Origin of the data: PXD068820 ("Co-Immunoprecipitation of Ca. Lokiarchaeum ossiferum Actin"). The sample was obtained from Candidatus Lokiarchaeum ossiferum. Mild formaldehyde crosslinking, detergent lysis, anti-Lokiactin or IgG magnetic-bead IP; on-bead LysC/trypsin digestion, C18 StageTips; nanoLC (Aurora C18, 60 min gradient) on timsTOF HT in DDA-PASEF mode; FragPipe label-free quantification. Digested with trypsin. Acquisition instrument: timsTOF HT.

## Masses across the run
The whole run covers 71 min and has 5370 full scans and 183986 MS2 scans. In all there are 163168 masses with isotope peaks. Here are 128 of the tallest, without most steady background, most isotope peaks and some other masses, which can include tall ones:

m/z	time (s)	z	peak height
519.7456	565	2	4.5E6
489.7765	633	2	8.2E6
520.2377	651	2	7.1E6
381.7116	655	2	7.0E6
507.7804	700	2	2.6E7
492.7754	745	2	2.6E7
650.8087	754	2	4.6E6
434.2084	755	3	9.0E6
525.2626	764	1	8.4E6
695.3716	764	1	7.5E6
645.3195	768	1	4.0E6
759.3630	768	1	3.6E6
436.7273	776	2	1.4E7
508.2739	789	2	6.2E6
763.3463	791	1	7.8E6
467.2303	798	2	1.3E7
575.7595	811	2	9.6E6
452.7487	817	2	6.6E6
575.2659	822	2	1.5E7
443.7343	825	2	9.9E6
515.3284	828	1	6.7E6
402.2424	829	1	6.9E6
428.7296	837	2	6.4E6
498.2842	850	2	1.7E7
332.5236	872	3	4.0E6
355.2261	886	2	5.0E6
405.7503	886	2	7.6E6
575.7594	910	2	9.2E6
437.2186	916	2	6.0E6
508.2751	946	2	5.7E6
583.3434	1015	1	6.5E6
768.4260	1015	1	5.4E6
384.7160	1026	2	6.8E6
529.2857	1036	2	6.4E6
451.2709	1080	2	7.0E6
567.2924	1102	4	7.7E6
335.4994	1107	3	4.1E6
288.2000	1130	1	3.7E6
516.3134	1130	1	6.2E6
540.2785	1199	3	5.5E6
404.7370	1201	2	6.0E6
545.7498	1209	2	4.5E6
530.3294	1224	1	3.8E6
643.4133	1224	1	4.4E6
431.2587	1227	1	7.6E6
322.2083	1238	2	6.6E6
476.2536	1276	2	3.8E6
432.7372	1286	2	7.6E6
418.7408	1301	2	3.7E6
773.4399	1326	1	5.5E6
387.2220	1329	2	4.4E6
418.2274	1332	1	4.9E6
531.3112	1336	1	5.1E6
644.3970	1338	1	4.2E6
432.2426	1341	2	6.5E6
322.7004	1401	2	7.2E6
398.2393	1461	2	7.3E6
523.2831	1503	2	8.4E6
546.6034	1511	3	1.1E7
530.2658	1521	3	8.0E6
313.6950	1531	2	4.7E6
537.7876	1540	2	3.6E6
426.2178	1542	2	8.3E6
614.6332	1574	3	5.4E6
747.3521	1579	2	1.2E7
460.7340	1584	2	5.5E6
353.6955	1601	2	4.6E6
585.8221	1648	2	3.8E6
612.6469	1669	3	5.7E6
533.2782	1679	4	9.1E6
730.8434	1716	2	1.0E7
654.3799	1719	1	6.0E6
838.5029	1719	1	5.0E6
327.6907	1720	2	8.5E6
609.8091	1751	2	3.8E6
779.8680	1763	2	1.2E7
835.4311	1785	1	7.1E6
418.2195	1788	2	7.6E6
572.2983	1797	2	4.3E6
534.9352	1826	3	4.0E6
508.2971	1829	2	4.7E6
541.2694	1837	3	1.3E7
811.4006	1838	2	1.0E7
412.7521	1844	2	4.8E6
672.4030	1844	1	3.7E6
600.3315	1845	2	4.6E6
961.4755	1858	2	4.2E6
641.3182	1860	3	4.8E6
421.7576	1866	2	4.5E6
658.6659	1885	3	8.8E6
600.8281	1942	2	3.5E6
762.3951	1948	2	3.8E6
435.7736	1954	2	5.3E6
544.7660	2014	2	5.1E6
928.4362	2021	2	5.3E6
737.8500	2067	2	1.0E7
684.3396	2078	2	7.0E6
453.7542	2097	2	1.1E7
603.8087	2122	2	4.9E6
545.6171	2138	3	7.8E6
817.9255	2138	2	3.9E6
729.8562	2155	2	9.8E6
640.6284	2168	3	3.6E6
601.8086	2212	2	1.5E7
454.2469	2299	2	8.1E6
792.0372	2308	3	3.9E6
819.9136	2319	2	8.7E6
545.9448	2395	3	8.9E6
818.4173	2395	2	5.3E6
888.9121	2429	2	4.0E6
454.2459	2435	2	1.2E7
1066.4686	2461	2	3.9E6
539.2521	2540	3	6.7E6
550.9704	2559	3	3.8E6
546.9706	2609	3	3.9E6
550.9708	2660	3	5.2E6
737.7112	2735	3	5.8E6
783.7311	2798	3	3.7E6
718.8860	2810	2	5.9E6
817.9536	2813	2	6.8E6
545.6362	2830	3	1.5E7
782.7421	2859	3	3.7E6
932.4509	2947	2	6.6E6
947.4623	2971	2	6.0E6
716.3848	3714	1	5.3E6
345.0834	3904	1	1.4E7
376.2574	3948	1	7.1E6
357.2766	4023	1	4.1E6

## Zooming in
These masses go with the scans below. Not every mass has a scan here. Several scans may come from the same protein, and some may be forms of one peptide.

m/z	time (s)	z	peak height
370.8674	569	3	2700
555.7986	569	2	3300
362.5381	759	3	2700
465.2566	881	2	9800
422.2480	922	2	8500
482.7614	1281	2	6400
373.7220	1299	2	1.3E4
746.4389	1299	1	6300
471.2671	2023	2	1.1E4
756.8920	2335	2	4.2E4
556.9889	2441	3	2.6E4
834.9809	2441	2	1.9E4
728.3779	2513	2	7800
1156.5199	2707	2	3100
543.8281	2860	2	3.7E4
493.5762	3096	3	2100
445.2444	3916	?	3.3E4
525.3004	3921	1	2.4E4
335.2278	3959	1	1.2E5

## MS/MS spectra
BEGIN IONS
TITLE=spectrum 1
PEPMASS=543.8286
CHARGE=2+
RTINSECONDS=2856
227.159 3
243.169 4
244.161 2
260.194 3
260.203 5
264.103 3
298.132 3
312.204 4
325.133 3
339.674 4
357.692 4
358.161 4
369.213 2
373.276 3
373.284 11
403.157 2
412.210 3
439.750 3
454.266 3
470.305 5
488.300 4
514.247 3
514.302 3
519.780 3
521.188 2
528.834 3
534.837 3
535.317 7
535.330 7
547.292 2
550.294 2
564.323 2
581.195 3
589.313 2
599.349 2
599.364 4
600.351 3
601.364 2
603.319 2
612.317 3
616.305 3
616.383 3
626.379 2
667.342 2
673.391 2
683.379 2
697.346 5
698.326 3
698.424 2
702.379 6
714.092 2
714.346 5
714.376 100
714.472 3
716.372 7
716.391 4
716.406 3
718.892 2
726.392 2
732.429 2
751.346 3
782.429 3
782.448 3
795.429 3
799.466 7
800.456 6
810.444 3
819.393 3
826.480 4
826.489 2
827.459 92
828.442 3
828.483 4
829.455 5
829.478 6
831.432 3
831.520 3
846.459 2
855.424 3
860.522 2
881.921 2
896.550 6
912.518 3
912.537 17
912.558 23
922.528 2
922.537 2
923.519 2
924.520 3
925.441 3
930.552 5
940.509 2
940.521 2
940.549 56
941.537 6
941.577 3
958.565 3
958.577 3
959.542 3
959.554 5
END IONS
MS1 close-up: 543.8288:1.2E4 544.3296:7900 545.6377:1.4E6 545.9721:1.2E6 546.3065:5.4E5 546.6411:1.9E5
Assigned peaks:
y2 260.194
y3 373.284
y4 488.300
y8 930.552
b4 470.305
b5 599.349
b6 714.376
b6++ 357.692
b7 827.459
b8 940.549
y2-NH3 243.169
y7-H2O 799.466
y7-NH3 800.456
y8-H2O 912.537
b6-NH3 697.346
b7-NH3 810.444
b8-H2O 922.537
b8-NH3 923.519
parent-NH3++ 535.317
internal IED 358.161
Proposed sequence: RISIEDLLK
Certainty: 0.98

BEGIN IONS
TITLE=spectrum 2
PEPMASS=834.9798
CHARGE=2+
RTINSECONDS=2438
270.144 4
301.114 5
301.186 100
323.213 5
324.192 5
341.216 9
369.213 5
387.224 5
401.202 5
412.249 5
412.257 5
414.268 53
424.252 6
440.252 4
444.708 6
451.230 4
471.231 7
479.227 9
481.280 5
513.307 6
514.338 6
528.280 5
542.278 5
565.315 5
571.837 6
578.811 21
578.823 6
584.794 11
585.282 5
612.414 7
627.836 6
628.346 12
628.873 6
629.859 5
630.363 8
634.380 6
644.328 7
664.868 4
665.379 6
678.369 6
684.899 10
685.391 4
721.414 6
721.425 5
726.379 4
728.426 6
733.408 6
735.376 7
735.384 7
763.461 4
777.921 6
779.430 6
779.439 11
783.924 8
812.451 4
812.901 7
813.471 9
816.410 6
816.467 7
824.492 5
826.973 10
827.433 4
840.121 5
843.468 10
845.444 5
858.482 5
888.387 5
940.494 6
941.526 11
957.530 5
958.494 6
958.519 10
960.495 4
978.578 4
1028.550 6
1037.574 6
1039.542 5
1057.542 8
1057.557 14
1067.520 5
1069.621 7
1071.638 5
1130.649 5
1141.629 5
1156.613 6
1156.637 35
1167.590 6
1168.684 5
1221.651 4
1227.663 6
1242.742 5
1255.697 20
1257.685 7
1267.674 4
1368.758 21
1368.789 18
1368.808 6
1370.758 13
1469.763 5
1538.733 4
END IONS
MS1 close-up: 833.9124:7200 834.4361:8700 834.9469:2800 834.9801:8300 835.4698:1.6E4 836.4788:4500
Assigned peaks:
y3 301.186
y4 414.268
y6 612.414
y9 941.526
y10 1069.621
y11 1156.637
y11++ 578.823
y12 1257.685
y13++ 664.868
y14++ 721.414
b3 341.216
b4 412.257
b5 513.307
b7 728.426
b8 843.468
b9 958.494
b10 1057.557
b11 1156.613
b11++ 578.811
b12 1255.697
b12++ 628.346
b13 1368.789
b13++ 684.899
b14++ 733.408
b3-H2O 323.213
b3-NH3 324.192
b9-NH3++ 471.231
b10-H2O 1039.542
Proposed sequence: LNLATSKDDVVVIPGK
Certainty: 0.99

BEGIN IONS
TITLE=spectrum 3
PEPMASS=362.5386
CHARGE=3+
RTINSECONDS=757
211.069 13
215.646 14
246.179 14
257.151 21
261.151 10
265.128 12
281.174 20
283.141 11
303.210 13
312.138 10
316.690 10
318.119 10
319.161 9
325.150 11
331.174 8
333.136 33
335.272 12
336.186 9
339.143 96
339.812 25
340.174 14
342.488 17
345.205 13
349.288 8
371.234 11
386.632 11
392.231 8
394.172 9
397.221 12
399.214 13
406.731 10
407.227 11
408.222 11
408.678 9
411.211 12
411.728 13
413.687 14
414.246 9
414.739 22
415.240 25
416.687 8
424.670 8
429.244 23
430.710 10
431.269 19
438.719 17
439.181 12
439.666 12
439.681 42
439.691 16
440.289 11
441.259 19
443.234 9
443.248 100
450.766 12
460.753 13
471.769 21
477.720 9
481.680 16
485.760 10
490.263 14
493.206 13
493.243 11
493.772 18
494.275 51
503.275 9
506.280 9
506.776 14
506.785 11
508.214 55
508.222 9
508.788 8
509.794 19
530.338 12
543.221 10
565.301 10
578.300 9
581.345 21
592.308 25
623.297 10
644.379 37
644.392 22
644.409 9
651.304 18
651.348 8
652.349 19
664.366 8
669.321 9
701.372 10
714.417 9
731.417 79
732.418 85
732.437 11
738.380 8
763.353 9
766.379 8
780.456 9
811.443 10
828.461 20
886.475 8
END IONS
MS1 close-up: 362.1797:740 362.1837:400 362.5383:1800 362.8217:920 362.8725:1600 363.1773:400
Assigned peaks:
y2 303.210
y3 431.269
y4 530.338
y5 644.379
y6 731.417
y7 828.461
y7++ 414.739
y8++ 443.248
y9++ 493.772
y3-NH3 414.246
y7-NH3 811.443
b8-NH3 766.379
Proposed sequence: VTGPSNVQKR
Certainty: 0.99

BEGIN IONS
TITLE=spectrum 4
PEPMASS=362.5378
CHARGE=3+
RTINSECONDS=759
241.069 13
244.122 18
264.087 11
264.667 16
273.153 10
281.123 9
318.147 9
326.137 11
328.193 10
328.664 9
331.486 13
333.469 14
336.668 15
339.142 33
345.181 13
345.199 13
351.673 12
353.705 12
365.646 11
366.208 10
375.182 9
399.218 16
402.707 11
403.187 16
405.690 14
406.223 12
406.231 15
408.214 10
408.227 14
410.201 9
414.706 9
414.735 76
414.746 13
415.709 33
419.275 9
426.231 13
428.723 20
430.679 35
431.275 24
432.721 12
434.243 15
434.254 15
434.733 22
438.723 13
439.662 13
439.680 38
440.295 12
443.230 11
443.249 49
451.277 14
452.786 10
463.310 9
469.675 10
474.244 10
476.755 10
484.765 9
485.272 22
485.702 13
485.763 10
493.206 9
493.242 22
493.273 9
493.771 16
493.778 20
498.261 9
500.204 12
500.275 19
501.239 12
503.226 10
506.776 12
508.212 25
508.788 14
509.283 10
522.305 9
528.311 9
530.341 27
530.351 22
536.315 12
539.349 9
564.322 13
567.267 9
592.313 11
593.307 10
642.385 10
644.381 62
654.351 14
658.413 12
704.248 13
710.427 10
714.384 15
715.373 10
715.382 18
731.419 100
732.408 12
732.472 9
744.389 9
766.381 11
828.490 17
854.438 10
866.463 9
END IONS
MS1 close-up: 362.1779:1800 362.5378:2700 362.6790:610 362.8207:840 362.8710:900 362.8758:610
The same precursor as scan 3 and at about the same time. The peaks in common include that scan's y3, y4, y5, y6, y7++, y8++ and y9++.
Assigned peaks:
y3 431.275
y4 530.341
y5 644.381
y6 731.419
y6++ 366.208
y7++ 414.735
y8++ 443.249
y9++ 493.771
y6-NH3 714.384
y7-NH3++ 406.223
y8-H2O++ 434.243
y8-NH3++ 434.733
y9-H2O++ 484.765
b8-NH3 766.381
Proposed sequence: VTGPSNVQKR
Certainty: 0.99

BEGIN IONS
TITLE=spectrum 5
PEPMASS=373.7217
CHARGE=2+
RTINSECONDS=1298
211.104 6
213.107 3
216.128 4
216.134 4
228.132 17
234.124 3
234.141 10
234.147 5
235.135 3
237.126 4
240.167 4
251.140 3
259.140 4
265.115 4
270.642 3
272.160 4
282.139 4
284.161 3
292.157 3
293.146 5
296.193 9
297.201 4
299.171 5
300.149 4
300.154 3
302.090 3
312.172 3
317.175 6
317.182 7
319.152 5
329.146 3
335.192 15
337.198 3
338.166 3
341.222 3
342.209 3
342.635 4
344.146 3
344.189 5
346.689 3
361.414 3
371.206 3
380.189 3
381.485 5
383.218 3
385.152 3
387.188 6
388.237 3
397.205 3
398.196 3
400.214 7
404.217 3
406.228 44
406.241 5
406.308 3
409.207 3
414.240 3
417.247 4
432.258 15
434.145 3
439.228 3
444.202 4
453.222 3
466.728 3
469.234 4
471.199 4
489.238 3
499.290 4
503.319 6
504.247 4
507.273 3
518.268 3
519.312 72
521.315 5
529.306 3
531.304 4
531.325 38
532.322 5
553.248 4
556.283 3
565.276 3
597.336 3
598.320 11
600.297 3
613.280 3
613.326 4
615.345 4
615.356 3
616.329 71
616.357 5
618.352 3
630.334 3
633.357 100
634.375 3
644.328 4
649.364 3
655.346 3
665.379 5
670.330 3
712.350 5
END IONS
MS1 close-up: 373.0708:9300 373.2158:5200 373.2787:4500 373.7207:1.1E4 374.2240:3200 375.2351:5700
Assigned peaks:
y2 234.147
y3 335.192
y4 406.228
y5 519.312
y6 633.357
y6++ 317.182
b2 228.132
b3 341.222
y2-H2O 216.134
y6-H2O 615.345
y6-NH3 616.329
b2-NH3 211.104
internal NLA 299.171
Proposed sequence: LNLATSK
Certainty: 0.95

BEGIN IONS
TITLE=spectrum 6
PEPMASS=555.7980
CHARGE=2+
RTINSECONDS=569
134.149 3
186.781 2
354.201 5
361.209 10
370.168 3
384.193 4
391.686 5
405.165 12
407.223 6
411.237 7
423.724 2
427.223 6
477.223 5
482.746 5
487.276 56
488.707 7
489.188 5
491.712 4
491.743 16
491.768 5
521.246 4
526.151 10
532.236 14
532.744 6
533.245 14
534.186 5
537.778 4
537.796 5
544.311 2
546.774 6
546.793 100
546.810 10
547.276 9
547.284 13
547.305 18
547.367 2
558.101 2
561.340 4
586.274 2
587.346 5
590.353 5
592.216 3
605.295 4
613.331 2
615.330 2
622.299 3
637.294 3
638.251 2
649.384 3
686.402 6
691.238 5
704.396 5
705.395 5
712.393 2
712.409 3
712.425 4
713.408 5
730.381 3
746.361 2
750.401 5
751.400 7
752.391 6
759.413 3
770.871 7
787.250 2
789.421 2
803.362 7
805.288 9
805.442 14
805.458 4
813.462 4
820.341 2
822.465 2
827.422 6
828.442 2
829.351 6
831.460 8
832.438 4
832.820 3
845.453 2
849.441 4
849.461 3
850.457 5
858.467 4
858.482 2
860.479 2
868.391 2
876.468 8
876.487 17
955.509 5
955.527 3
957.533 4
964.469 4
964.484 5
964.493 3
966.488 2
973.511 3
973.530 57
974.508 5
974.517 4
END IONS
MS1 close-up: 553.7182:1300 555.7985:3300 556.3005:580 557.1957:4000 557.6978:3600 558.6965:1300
Assigned peaks:
y3 361.209
y5 590.353
y6 704.396
y7 805.442
y8 876.487
y9 973.530
y9++ 487.276
b5 521.246
b6 622.299
b7 750.401
b8 849.461
b9 964.484
b9++ 482.746
y8-H2O 858.467
y9-H2O 955.527
b8-H2O 831.460
b8-NH3 832.438
parent-H2O++ 546.793
parent-NH3++ 547.284
internal PATNTK 613.331
Proposed sequence: HPATNTKVDK
Certainty: 0.99

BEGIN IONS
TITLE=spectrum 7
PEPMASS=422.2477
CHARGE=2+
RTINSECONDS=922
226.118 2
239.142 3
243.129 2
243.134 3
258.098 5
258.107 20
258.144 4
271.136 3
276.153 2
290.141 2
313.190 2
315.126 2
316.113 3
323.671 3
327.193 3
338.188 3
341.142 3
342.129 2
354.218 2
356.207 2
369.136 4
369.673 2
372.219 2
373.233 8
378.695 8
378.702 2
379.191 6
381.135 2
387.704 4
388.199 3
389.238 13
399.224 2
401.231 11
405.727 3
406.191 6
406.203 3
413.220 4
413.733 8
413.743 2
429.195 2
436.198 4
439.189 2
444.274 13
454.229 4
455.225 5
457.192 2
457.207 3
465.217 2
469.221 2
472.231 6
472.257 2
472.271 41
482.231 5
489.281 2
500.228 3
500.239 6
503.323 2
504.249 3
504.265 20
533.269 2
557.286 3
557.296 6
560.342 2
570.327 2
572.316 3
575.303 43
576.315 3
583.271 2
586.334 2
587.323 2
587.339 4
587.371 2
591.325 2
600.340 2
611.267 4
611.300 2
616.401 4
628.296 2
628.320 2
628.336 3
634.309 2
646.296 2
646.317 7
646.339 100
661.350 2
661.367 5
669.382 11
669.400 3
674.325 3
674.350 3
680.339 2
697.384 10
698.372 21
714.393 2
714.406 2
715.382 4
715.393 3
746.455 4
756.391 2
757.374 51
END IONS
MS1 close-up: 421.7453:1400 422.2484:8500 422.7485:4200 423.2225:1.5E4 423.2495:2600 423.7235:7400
Assigned peaks: none made
Proposed sequence: no peptide assigned

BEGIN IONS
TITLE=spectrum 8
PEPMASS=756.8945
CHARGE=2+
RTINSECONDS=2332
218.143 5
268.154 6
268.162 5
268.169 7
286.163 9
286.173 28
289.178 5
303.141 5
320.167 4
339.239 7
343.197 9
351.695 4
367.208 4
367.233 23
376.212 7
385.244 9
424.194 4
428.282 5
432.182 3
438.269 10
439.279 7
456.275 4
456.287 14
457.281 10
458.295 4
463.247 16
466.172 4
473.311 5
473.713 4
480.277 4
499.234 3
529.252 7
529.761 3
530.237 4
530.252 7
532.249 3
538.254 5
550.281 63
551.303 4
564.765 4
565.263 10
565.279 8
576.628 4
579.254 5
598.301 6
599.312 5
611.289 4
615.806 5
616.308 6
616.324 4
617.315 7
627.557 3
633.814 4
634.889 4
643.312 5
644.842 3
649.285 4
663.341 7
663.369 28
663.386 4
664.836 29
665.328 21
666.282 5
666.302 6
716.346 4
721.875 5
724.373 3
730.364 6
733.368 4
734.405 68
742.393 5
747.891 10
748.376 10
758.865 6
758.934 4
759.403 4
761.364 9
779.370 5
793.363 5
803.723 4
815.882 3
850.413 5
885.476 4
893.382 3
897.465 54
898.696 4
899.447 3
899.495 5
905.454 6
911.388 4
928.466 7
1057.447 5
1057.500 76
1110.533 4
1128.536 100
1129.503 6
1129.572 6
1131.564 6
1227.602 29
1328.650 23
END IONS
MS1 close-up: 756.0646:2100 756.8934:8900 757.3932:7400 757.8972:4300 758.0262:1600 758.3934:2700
Assigned peaks:
y4 376.212
y5 463.247
y6 550.281
y7 663.369
y8 734.405
y9 897.465
y10 1057.500
y10++ 529.252
y11 1128.536
y11++ 564.765
y12 1227.602
y13 1328.650
y13++ 664.836
b3 286.173
b4 385.244
b5 456.287
b6 616.308
b7 779.370
b8 850.413
y11-H2O 1110.533
b3-H2O 268.169
b4-H2O 367.233
b5-H2O 438.269
b6-H2O 598.301
b7-H2O 761.364
parent-H2O++ 747.891
parent-NH3++ 748.376
internal AC(+57.02)YA 466.172
Proposed sequence: AITVAC(+57.02)YAISSSAAK
Certainty: 0.99

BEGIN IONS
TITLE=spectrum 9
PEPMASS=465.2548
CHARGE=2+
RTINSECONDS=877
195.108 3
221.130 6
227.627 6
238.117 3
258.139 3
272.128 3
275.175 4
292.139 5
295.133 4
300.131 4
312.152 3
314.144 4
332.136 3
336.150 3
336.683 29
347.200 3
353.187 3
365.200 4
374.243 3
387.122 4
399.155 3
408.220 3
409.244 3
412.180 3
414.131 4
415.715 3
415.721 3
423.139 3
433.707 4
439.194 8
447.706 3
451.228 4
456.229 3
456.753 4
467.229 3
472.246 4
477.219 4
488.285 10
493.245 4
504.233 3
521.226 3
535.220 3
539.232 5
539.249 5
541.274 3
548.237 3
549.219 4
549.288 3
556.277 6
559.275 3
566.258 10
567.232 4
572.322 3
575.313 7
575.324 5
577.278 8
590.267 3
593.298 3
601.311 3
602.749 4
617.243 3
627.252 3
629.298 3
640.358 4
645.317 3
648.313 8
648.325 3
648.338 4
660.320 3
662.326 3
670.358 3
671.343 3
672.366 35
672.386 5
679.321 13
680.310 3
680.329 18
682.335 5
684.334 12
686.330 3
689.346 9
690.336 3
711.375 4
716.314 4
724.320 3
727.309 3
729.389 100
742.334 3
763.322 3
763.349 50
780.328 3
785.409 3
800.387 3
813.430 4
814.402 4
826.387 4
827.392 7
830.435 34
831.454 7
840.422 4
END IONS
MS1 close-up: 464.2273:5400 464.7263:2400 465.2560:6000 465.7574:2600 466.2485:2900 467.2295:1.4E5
Against scan 4, the neutral mass is about 156.10 Da lighter. Moved by the same mass, divided by the ion's charge: that scan's y3 to 275.175 (y2 here), y4 to 374.243 (y3 here), y5 to 488.285 (y4 here), y6 to 575.313 (y5 here), y7++ to 336.683 (y6++ here).
Assigned peaks:
y2 275.175
y3 374.243
y4 488.285
y5 575.313
y6 672.366
y6++ 336.683
y7 729.389
y7++ 365.200
y8 830.435
y8++ 415.721
b6 556.277
y7-H2O 711.375
b6-NH3 539.249
Proposed sequence: VTGPSNVQK
Certainty: 0.99

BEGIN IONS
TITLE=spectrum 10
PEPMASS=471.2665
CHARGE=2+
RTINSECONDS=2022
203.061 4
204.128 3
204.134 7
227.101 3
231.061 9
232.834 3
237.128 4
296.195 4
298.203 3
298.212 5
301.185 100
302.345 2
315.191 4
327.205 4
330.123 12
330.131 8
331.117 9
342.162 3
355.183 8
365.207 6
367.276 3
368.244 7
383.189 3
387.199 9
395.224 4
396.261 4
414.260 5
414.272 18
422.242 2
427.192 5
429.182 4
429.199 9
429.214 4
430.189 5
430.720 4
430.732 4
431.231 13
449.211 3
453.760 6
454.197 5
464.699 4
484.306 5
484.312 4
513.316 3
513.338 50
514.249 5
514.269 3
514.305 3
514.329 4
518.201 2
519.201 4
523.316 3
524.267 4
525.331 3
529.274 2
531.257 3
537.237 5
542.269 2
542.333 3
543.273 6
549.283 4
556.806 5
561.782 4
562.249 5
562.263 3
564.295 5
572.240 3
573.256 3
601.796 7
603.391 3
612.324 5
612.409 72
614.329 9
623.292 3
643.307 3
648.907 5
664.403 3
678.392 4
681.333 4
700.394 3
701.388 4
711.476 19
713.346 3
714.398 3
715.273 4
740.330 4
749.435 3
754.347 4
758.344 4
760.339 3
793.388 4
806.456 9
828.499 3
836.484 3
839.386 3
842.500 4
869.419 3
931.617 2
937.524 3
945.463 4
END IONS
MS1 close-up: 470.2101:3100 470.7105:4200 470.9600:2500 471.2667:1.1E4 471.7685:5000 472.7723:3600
Relative to scan 2, the neutral mass is about 727.43 Da lighter. Shared peaks include scan 2's y3, y4 and y6. Moved by the same mass: scan 2's b9 to 231.061 (b2 here), b10 to 330.131 (b3 here).
Assigned peaks:
y2 204.134
y3 301.185
y4 414.272
y5 513.338
y6 612.409
y7 711.476
b2 231.061
b3 330.131
b4 429.199
y4-H2O 396.261
internal VVV 298.212
Proposed sequence: DDVVVIPGK
Certainty: 0.99

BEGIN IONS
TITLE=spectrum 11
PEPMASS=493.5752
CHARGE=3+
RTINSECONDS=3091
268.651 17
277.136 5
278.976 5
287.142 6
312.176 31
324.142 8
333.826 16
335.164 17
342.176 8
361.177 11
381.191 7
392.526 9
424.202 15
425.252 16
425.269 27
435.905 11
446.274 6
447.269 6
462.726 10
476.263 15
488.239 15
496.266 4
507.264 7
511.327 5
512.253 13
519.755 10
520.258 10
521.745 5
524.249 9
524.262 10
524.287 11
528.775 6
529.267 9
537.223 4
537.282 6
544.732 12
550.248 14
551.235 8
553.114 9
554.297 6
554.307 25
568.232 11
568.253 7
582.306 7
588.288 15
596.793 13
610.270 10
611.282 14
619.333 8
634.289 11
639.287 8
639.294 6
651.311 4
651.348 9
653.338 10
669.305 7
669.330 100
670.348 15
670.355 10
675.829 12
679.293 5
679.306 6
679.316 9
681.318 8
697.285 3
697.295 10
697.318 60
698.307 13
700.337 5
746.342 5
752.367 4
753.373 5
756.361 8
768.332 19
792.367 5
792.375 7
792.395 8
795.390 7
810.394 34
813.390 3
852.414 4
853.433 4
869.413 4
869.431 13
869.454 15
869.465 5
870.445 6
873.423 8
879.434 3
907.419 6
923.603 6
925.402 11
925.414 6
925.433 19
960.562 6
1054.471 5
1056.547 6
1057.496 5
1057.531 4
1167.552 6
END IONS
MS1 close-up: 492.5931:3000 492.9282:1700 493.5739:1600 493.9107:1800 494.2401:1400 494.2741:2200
Assigned peaks:
y2 312.176
y3 425.269
y4 554.307
y5 669.330
y5++ 335.164
y7 869.454
y9++ 596.793
y10++ 653.338
b2 287.142
b3 424.202
b4 610.270
b5 697.318
b6 810.394
b7 925.414
b8 1054.471
b9 1167.552
y4-NH3 537.282
y4-H2O++ 268.651
y5-H2O 651.311
y7-NH3 852.414
y8-NH3++ 519.755
y9-NH3++ 588.288
b5-H2O 679.306
b6-H2O 792.395
b7-H2O 907.419
internal IHWS 524.262
y8-NH3++ iso1 520.258
Proposed sequence: (+42.01)-MIHWSIDELHR
Certainty: 0.99

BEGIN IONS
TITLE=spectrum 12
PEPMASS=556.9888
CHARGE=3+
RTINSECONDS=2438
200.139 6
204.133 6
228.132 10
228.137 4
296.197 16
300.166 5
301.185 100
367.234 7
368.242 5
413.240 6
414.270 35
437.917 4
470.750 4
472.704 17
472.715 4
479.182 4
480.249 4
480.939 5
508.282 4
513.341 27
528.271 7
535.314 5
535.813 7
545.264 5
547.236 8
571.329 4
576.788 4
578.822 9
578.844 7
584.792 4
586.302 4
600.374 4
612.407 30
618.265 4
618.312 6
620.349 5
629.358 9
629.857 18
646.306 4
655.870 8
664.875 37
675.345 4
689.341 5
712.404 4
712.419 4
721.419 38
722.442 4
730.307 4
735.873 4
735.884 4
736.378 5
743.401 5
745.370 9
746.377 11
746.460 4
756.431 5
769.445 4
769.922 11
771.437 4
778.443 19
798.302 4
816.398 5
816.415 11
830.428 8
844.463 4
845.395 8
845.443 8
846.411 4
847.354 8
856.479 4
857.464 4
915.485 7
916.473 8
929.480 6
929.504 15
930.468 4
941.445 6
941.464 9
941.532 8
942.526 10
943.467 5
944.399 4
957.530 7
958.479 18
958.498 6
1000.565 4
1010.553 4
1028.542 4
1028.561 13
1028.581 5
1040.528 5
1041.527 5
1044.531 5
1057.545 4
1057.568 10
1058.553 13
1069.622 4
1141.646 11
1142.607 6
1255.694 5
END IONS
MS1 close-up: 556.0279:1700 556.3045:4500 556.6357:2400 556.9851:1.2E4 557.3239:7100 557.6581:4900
Same neutral mass as scan 2, at another charge and at about the same time. Recurring here: that scan's b12, y3, y4, y6, y9, y10, y13++ and y14++.
Assigned peaks:
y2 204.133
y3 301.185
y4 414.270
y5 513.341
y6 612.407
y9 941.532
y10 1069.622
y10++ 535.314
y12++ 629.358
y13++ 664.875
y14++ 721.419
y15++ 778.443
b2 228.132
b9 958.479
b10 1057.545
b11++ 578.822
b12 1255.694
y12-H2O++ 620.349
y13-H2O++ 655.870
y14-H2O++ 712.404
y15-H2O++ 769.445
y15-NH3++ 769.922
b9-NH3 941.464
b10-NH3 1040.528
a2 200.139
internal VIPG 367.234
internal DVVV 413.240
b10-NH3 iso1 1041.527
Proposed sequence: LNLATSKDDVVVIPGK
Certainty: 0.99

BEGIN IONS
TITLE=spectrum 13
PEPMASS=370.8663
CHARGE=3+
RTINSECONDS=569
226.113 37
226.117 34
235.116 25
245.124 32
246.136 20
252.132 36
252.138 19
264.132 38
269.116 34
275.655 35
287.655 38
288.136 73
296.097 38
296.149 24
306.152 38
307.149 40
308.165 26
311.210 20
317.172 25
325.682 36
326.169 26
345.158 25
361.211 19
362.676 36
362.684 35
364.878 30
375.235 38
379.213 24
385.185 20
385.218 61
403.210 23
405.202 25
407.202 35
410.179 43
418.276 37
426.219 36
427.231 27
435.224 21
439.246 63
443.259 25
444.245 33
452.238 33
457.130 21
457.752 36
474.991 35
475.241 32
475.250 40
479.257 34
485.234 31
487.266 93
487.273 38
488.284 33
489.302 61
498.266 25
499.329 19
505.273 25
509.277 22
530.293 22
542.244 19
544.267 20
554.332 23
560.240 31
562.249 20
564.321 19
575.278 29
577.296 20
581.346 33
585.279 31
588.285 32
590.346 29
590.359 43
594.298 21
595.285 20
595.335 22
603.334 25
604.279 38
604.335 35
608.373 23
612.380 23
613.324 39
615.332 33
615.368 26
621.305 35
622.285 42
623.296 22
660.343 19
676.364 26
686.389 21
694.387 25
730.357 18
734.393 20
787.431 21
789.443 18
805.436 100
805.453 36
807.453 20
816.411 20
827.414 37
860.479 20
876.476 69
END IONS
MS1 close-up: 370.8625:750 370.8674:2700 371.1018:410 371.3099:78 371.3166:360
The same neutral mass as scan 6, in a different charge state and at about the same time. Shared peaks include that scan's b6, y3, y5, y7, y8 and y9++.
Assigned peaks:
y3 361.211
y4 489.302
y5 590.346
y7 805.436
y8 876.476
y9++ 487.266
b2 235.116
b3 306.152
b4 407.202
b6 622.285
y6-H2O 686.389
y7-H2O 787.431
b6-H2O 604.279
a6 594.298
Proposed sequence: HPATNTKVDK
Certainty: 0.98

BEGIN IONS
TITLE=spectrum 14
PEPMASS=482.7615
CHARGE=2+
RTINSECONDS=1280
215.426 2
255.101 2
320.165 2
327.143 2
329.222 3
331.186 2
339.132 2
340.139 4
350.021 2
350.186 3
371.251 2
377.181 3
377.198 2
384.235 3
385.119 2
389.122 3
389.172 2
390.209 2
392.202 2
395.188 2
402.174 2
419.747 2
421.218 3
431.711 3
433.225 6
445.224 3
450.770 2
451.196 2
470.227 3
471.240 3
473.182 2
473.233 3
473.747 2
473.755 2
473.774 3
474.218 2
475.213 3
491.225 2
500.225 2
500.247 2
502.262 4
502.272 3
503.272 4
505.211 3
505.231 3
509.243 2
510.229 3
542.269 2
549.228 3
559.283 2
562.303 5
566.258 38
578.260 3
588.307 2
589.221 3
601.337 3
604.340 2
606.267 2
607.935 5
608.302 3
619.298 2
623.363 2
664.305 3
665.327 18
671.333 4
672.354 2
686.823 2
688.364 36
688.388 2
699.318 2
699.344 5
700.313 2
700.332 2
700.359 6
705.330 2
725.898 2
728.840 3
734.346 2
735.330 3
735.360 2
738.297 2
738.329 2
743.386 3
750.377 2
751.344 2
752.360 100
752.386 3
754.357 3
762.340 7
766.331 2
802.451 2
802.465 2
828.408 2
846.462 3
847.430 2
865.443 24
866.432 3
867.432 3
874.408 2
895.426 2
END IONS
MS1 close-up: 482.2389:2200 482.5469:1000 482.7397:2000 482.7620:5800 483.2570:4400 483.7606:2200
Assigned peaks:
y5 566.258
y6 665.327
y7 752.360
y8 865.443
y8++ 433.225
y3-H2O 377.181
y4-H2O 491.225
y5-CH4SO 502.262
y5-NH3 549.228
y7-CH4SO 688.364
y7-H2O 734.346
y7-NH3 735.330
y8-H2O 847.430
b7-H2O 699.344
b7-NH3 700.332
parent-H2O++ 473.755
Proposed sequence: VLSVGNM(+15.99)TK
Certainty: 0.99

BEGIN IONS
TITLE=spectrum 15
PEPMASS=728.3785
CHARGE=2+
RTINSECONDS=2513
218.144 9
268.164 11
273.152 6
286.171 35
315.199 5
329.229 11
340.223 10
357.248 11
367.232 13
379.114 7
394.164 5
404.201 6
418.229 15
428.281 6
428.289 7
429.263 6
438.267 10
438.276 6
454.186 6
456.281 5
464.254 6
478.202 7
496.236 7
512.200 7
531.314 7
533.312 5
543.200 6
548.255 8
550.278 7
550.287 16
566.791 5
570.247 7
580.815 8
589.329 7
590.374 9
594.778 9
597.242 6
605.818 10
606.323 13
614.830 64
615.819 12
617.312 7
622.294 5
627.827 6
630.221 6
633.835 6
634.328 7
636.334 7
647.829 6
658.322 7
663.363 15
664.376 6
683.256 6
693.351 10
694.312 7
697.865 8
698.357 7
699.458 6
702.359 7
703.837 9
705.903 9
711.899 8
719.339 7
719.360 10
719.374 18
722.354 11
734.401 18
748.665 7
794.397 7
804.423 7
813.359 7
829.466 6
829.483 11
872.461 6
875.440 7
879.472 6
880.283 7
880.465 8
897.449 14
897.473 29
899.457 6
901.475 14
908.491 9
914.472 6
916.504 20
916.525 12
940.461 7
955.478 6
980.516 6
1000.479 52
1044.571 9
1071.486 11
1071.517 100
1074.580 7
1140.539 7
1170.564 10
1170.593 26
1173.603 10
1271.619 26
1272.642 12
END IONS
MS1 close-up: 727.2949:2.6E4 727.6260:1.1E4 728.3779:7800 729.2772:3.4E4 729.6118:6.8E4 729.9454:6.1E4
Against scan 8, this peptide measures about 57.03 Da lighter. Shared peaks include that scan's b3, b5, y6, y7, y8 and y9. Shifted by that mass: that scan's b7 to 722.354, y10 to 1000.479, y11 to 1071.517, y12 to 1170.593, y13 to 1271.619.
Assigned peaks:
y6 550.287
y7 663.363
y8 734.401
y9 897.473
y10 1000.479
y11 1071.517
y12 1170.593
y13 1271.619
b3 286.171
b5 456.281
b7 722.354
y9-H2O 879.472
b3-H2O 268.164
b4-H2O 367.232
b5-H2O 438.267
a5 428.289
parent-H2O++ 719.374
Proposed sequence: AITVACYAISSSAAK
Certainty: 0.99

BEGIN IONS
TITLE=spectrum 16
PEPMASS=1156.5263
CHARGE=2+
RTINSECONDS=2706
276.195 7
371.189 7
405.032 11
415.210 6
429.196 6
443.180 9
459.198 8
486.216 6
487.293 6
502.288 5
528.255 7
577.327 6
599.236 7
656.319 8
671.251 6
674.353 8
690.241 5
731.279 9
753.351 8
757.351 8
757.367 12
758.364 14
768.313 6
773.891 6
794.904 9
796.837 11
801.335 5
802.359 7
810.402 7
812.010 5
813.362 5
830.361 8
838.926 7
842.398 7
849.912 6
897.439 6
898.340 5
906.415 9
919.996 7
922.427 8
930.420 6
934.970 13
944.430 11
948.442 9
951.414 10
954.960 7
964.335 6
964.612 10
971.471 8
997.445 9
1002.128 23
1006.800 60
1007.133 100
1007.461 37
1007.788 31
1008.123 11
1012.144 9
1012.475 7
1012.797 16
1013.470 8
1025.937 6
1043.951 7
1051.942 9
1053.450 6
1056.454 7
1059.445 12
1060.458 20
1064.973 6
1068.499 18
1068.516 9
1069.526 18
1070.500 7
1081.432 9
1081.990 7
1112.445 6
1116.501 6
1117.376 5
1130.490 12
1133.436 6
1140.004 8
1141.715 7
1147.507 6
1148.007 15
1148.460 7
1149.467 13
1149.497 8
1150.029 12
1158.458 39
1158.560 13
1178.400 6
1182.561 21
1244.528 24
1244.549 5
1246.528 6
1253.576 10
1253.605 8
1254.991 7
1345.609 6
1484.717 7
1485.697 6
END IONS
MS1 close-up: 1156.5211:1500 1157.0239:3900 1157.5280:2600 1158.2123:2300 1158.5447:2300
Assigned peaks:
y5 656.319
y6 757.367
y8 971.471
y9 1068.516
y10 1182.561
y11 1253.605
b4 371.189
b5 486.216
b9 930.420
b10 1059.445
b11 1130.490
b12 1244.528
parent-H2O++ 1147.507
parent-NH3++ 1148.007
Proposed sequence: LADADDDITEANPDVTGNYFR
Certainty: 0.90

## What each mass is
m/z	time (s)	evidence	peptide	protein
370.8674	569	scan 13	HPATNTKVDK	-
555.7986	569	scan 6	HPATNTKVDK	-
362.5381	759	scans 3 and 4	VTGPSNVQKR	50S ribosomal protein L18e (A0ABY6HW51)
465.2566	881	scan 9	VTGPSNVQK	50S ribosomal protein L18e (A0ABY6HW51)
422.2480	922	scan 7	unknown	-
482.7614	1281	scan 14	VLSVGNM(+15.99)TK	50S ribosomal protein L18e (A0ABY6HW51)
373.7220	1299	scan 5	LNLATSK	50S ribosomal protein L18e (A0ABY6HW51)
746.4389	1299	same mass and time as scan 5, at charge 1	LNLATSK	50S ribosomal protein L18e (A0ABY6HW51)
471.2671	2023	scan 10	DDVVVIPGK	50S ribosomal protein L18e (A0ABY6HW51)
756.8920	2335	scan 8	AITVAC(+57.02)YAISSSAAK	50S ribosomal protein L18e (A0ABY6HW51)
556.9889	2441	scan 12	LNLATSKDDVVVIPGK	50S ribosomal protein L18e (A0ABY6HW51)
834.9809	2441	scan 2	LNLATSKDDVVVIPGK	50S ribosomal protein L18e (A0ABY6HW51)
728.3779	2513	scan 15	AITVACYAISSSAAK	50S ribosomal protein L18e (A0ABY6HW51)
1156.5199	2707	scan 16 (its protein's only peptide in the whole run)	LADADDDITEANPDVTGNYFR	NADH:ubiquinone oxidoreductase-like 20kDa subunit domain-containing protein (A0ABY6HQC3) (rests on one peptide)
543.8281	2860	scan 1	RISIEDLLK	50S ribosomal protein L18e (A0ABY6HW51)
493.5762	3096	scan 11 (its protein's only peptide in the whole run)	(+42.01)-MIHWSIDELHR	N-acetyltransferase domain-containing protein (A0ABY6HS01) (rests on one peptide)
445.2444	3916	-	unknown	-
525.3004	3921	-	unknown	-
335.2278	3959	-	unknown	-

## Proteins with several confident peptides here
- Scans 1, 2, 3, 4, 5, 8, 9, 10, 12, 14 and 15: 8 peptides of 50S ribosomal protein L18e (NEF87_004043, A0ABY6HW51). These scans cover residues 5-14, 50-89 and 98-106 of its 118 residues.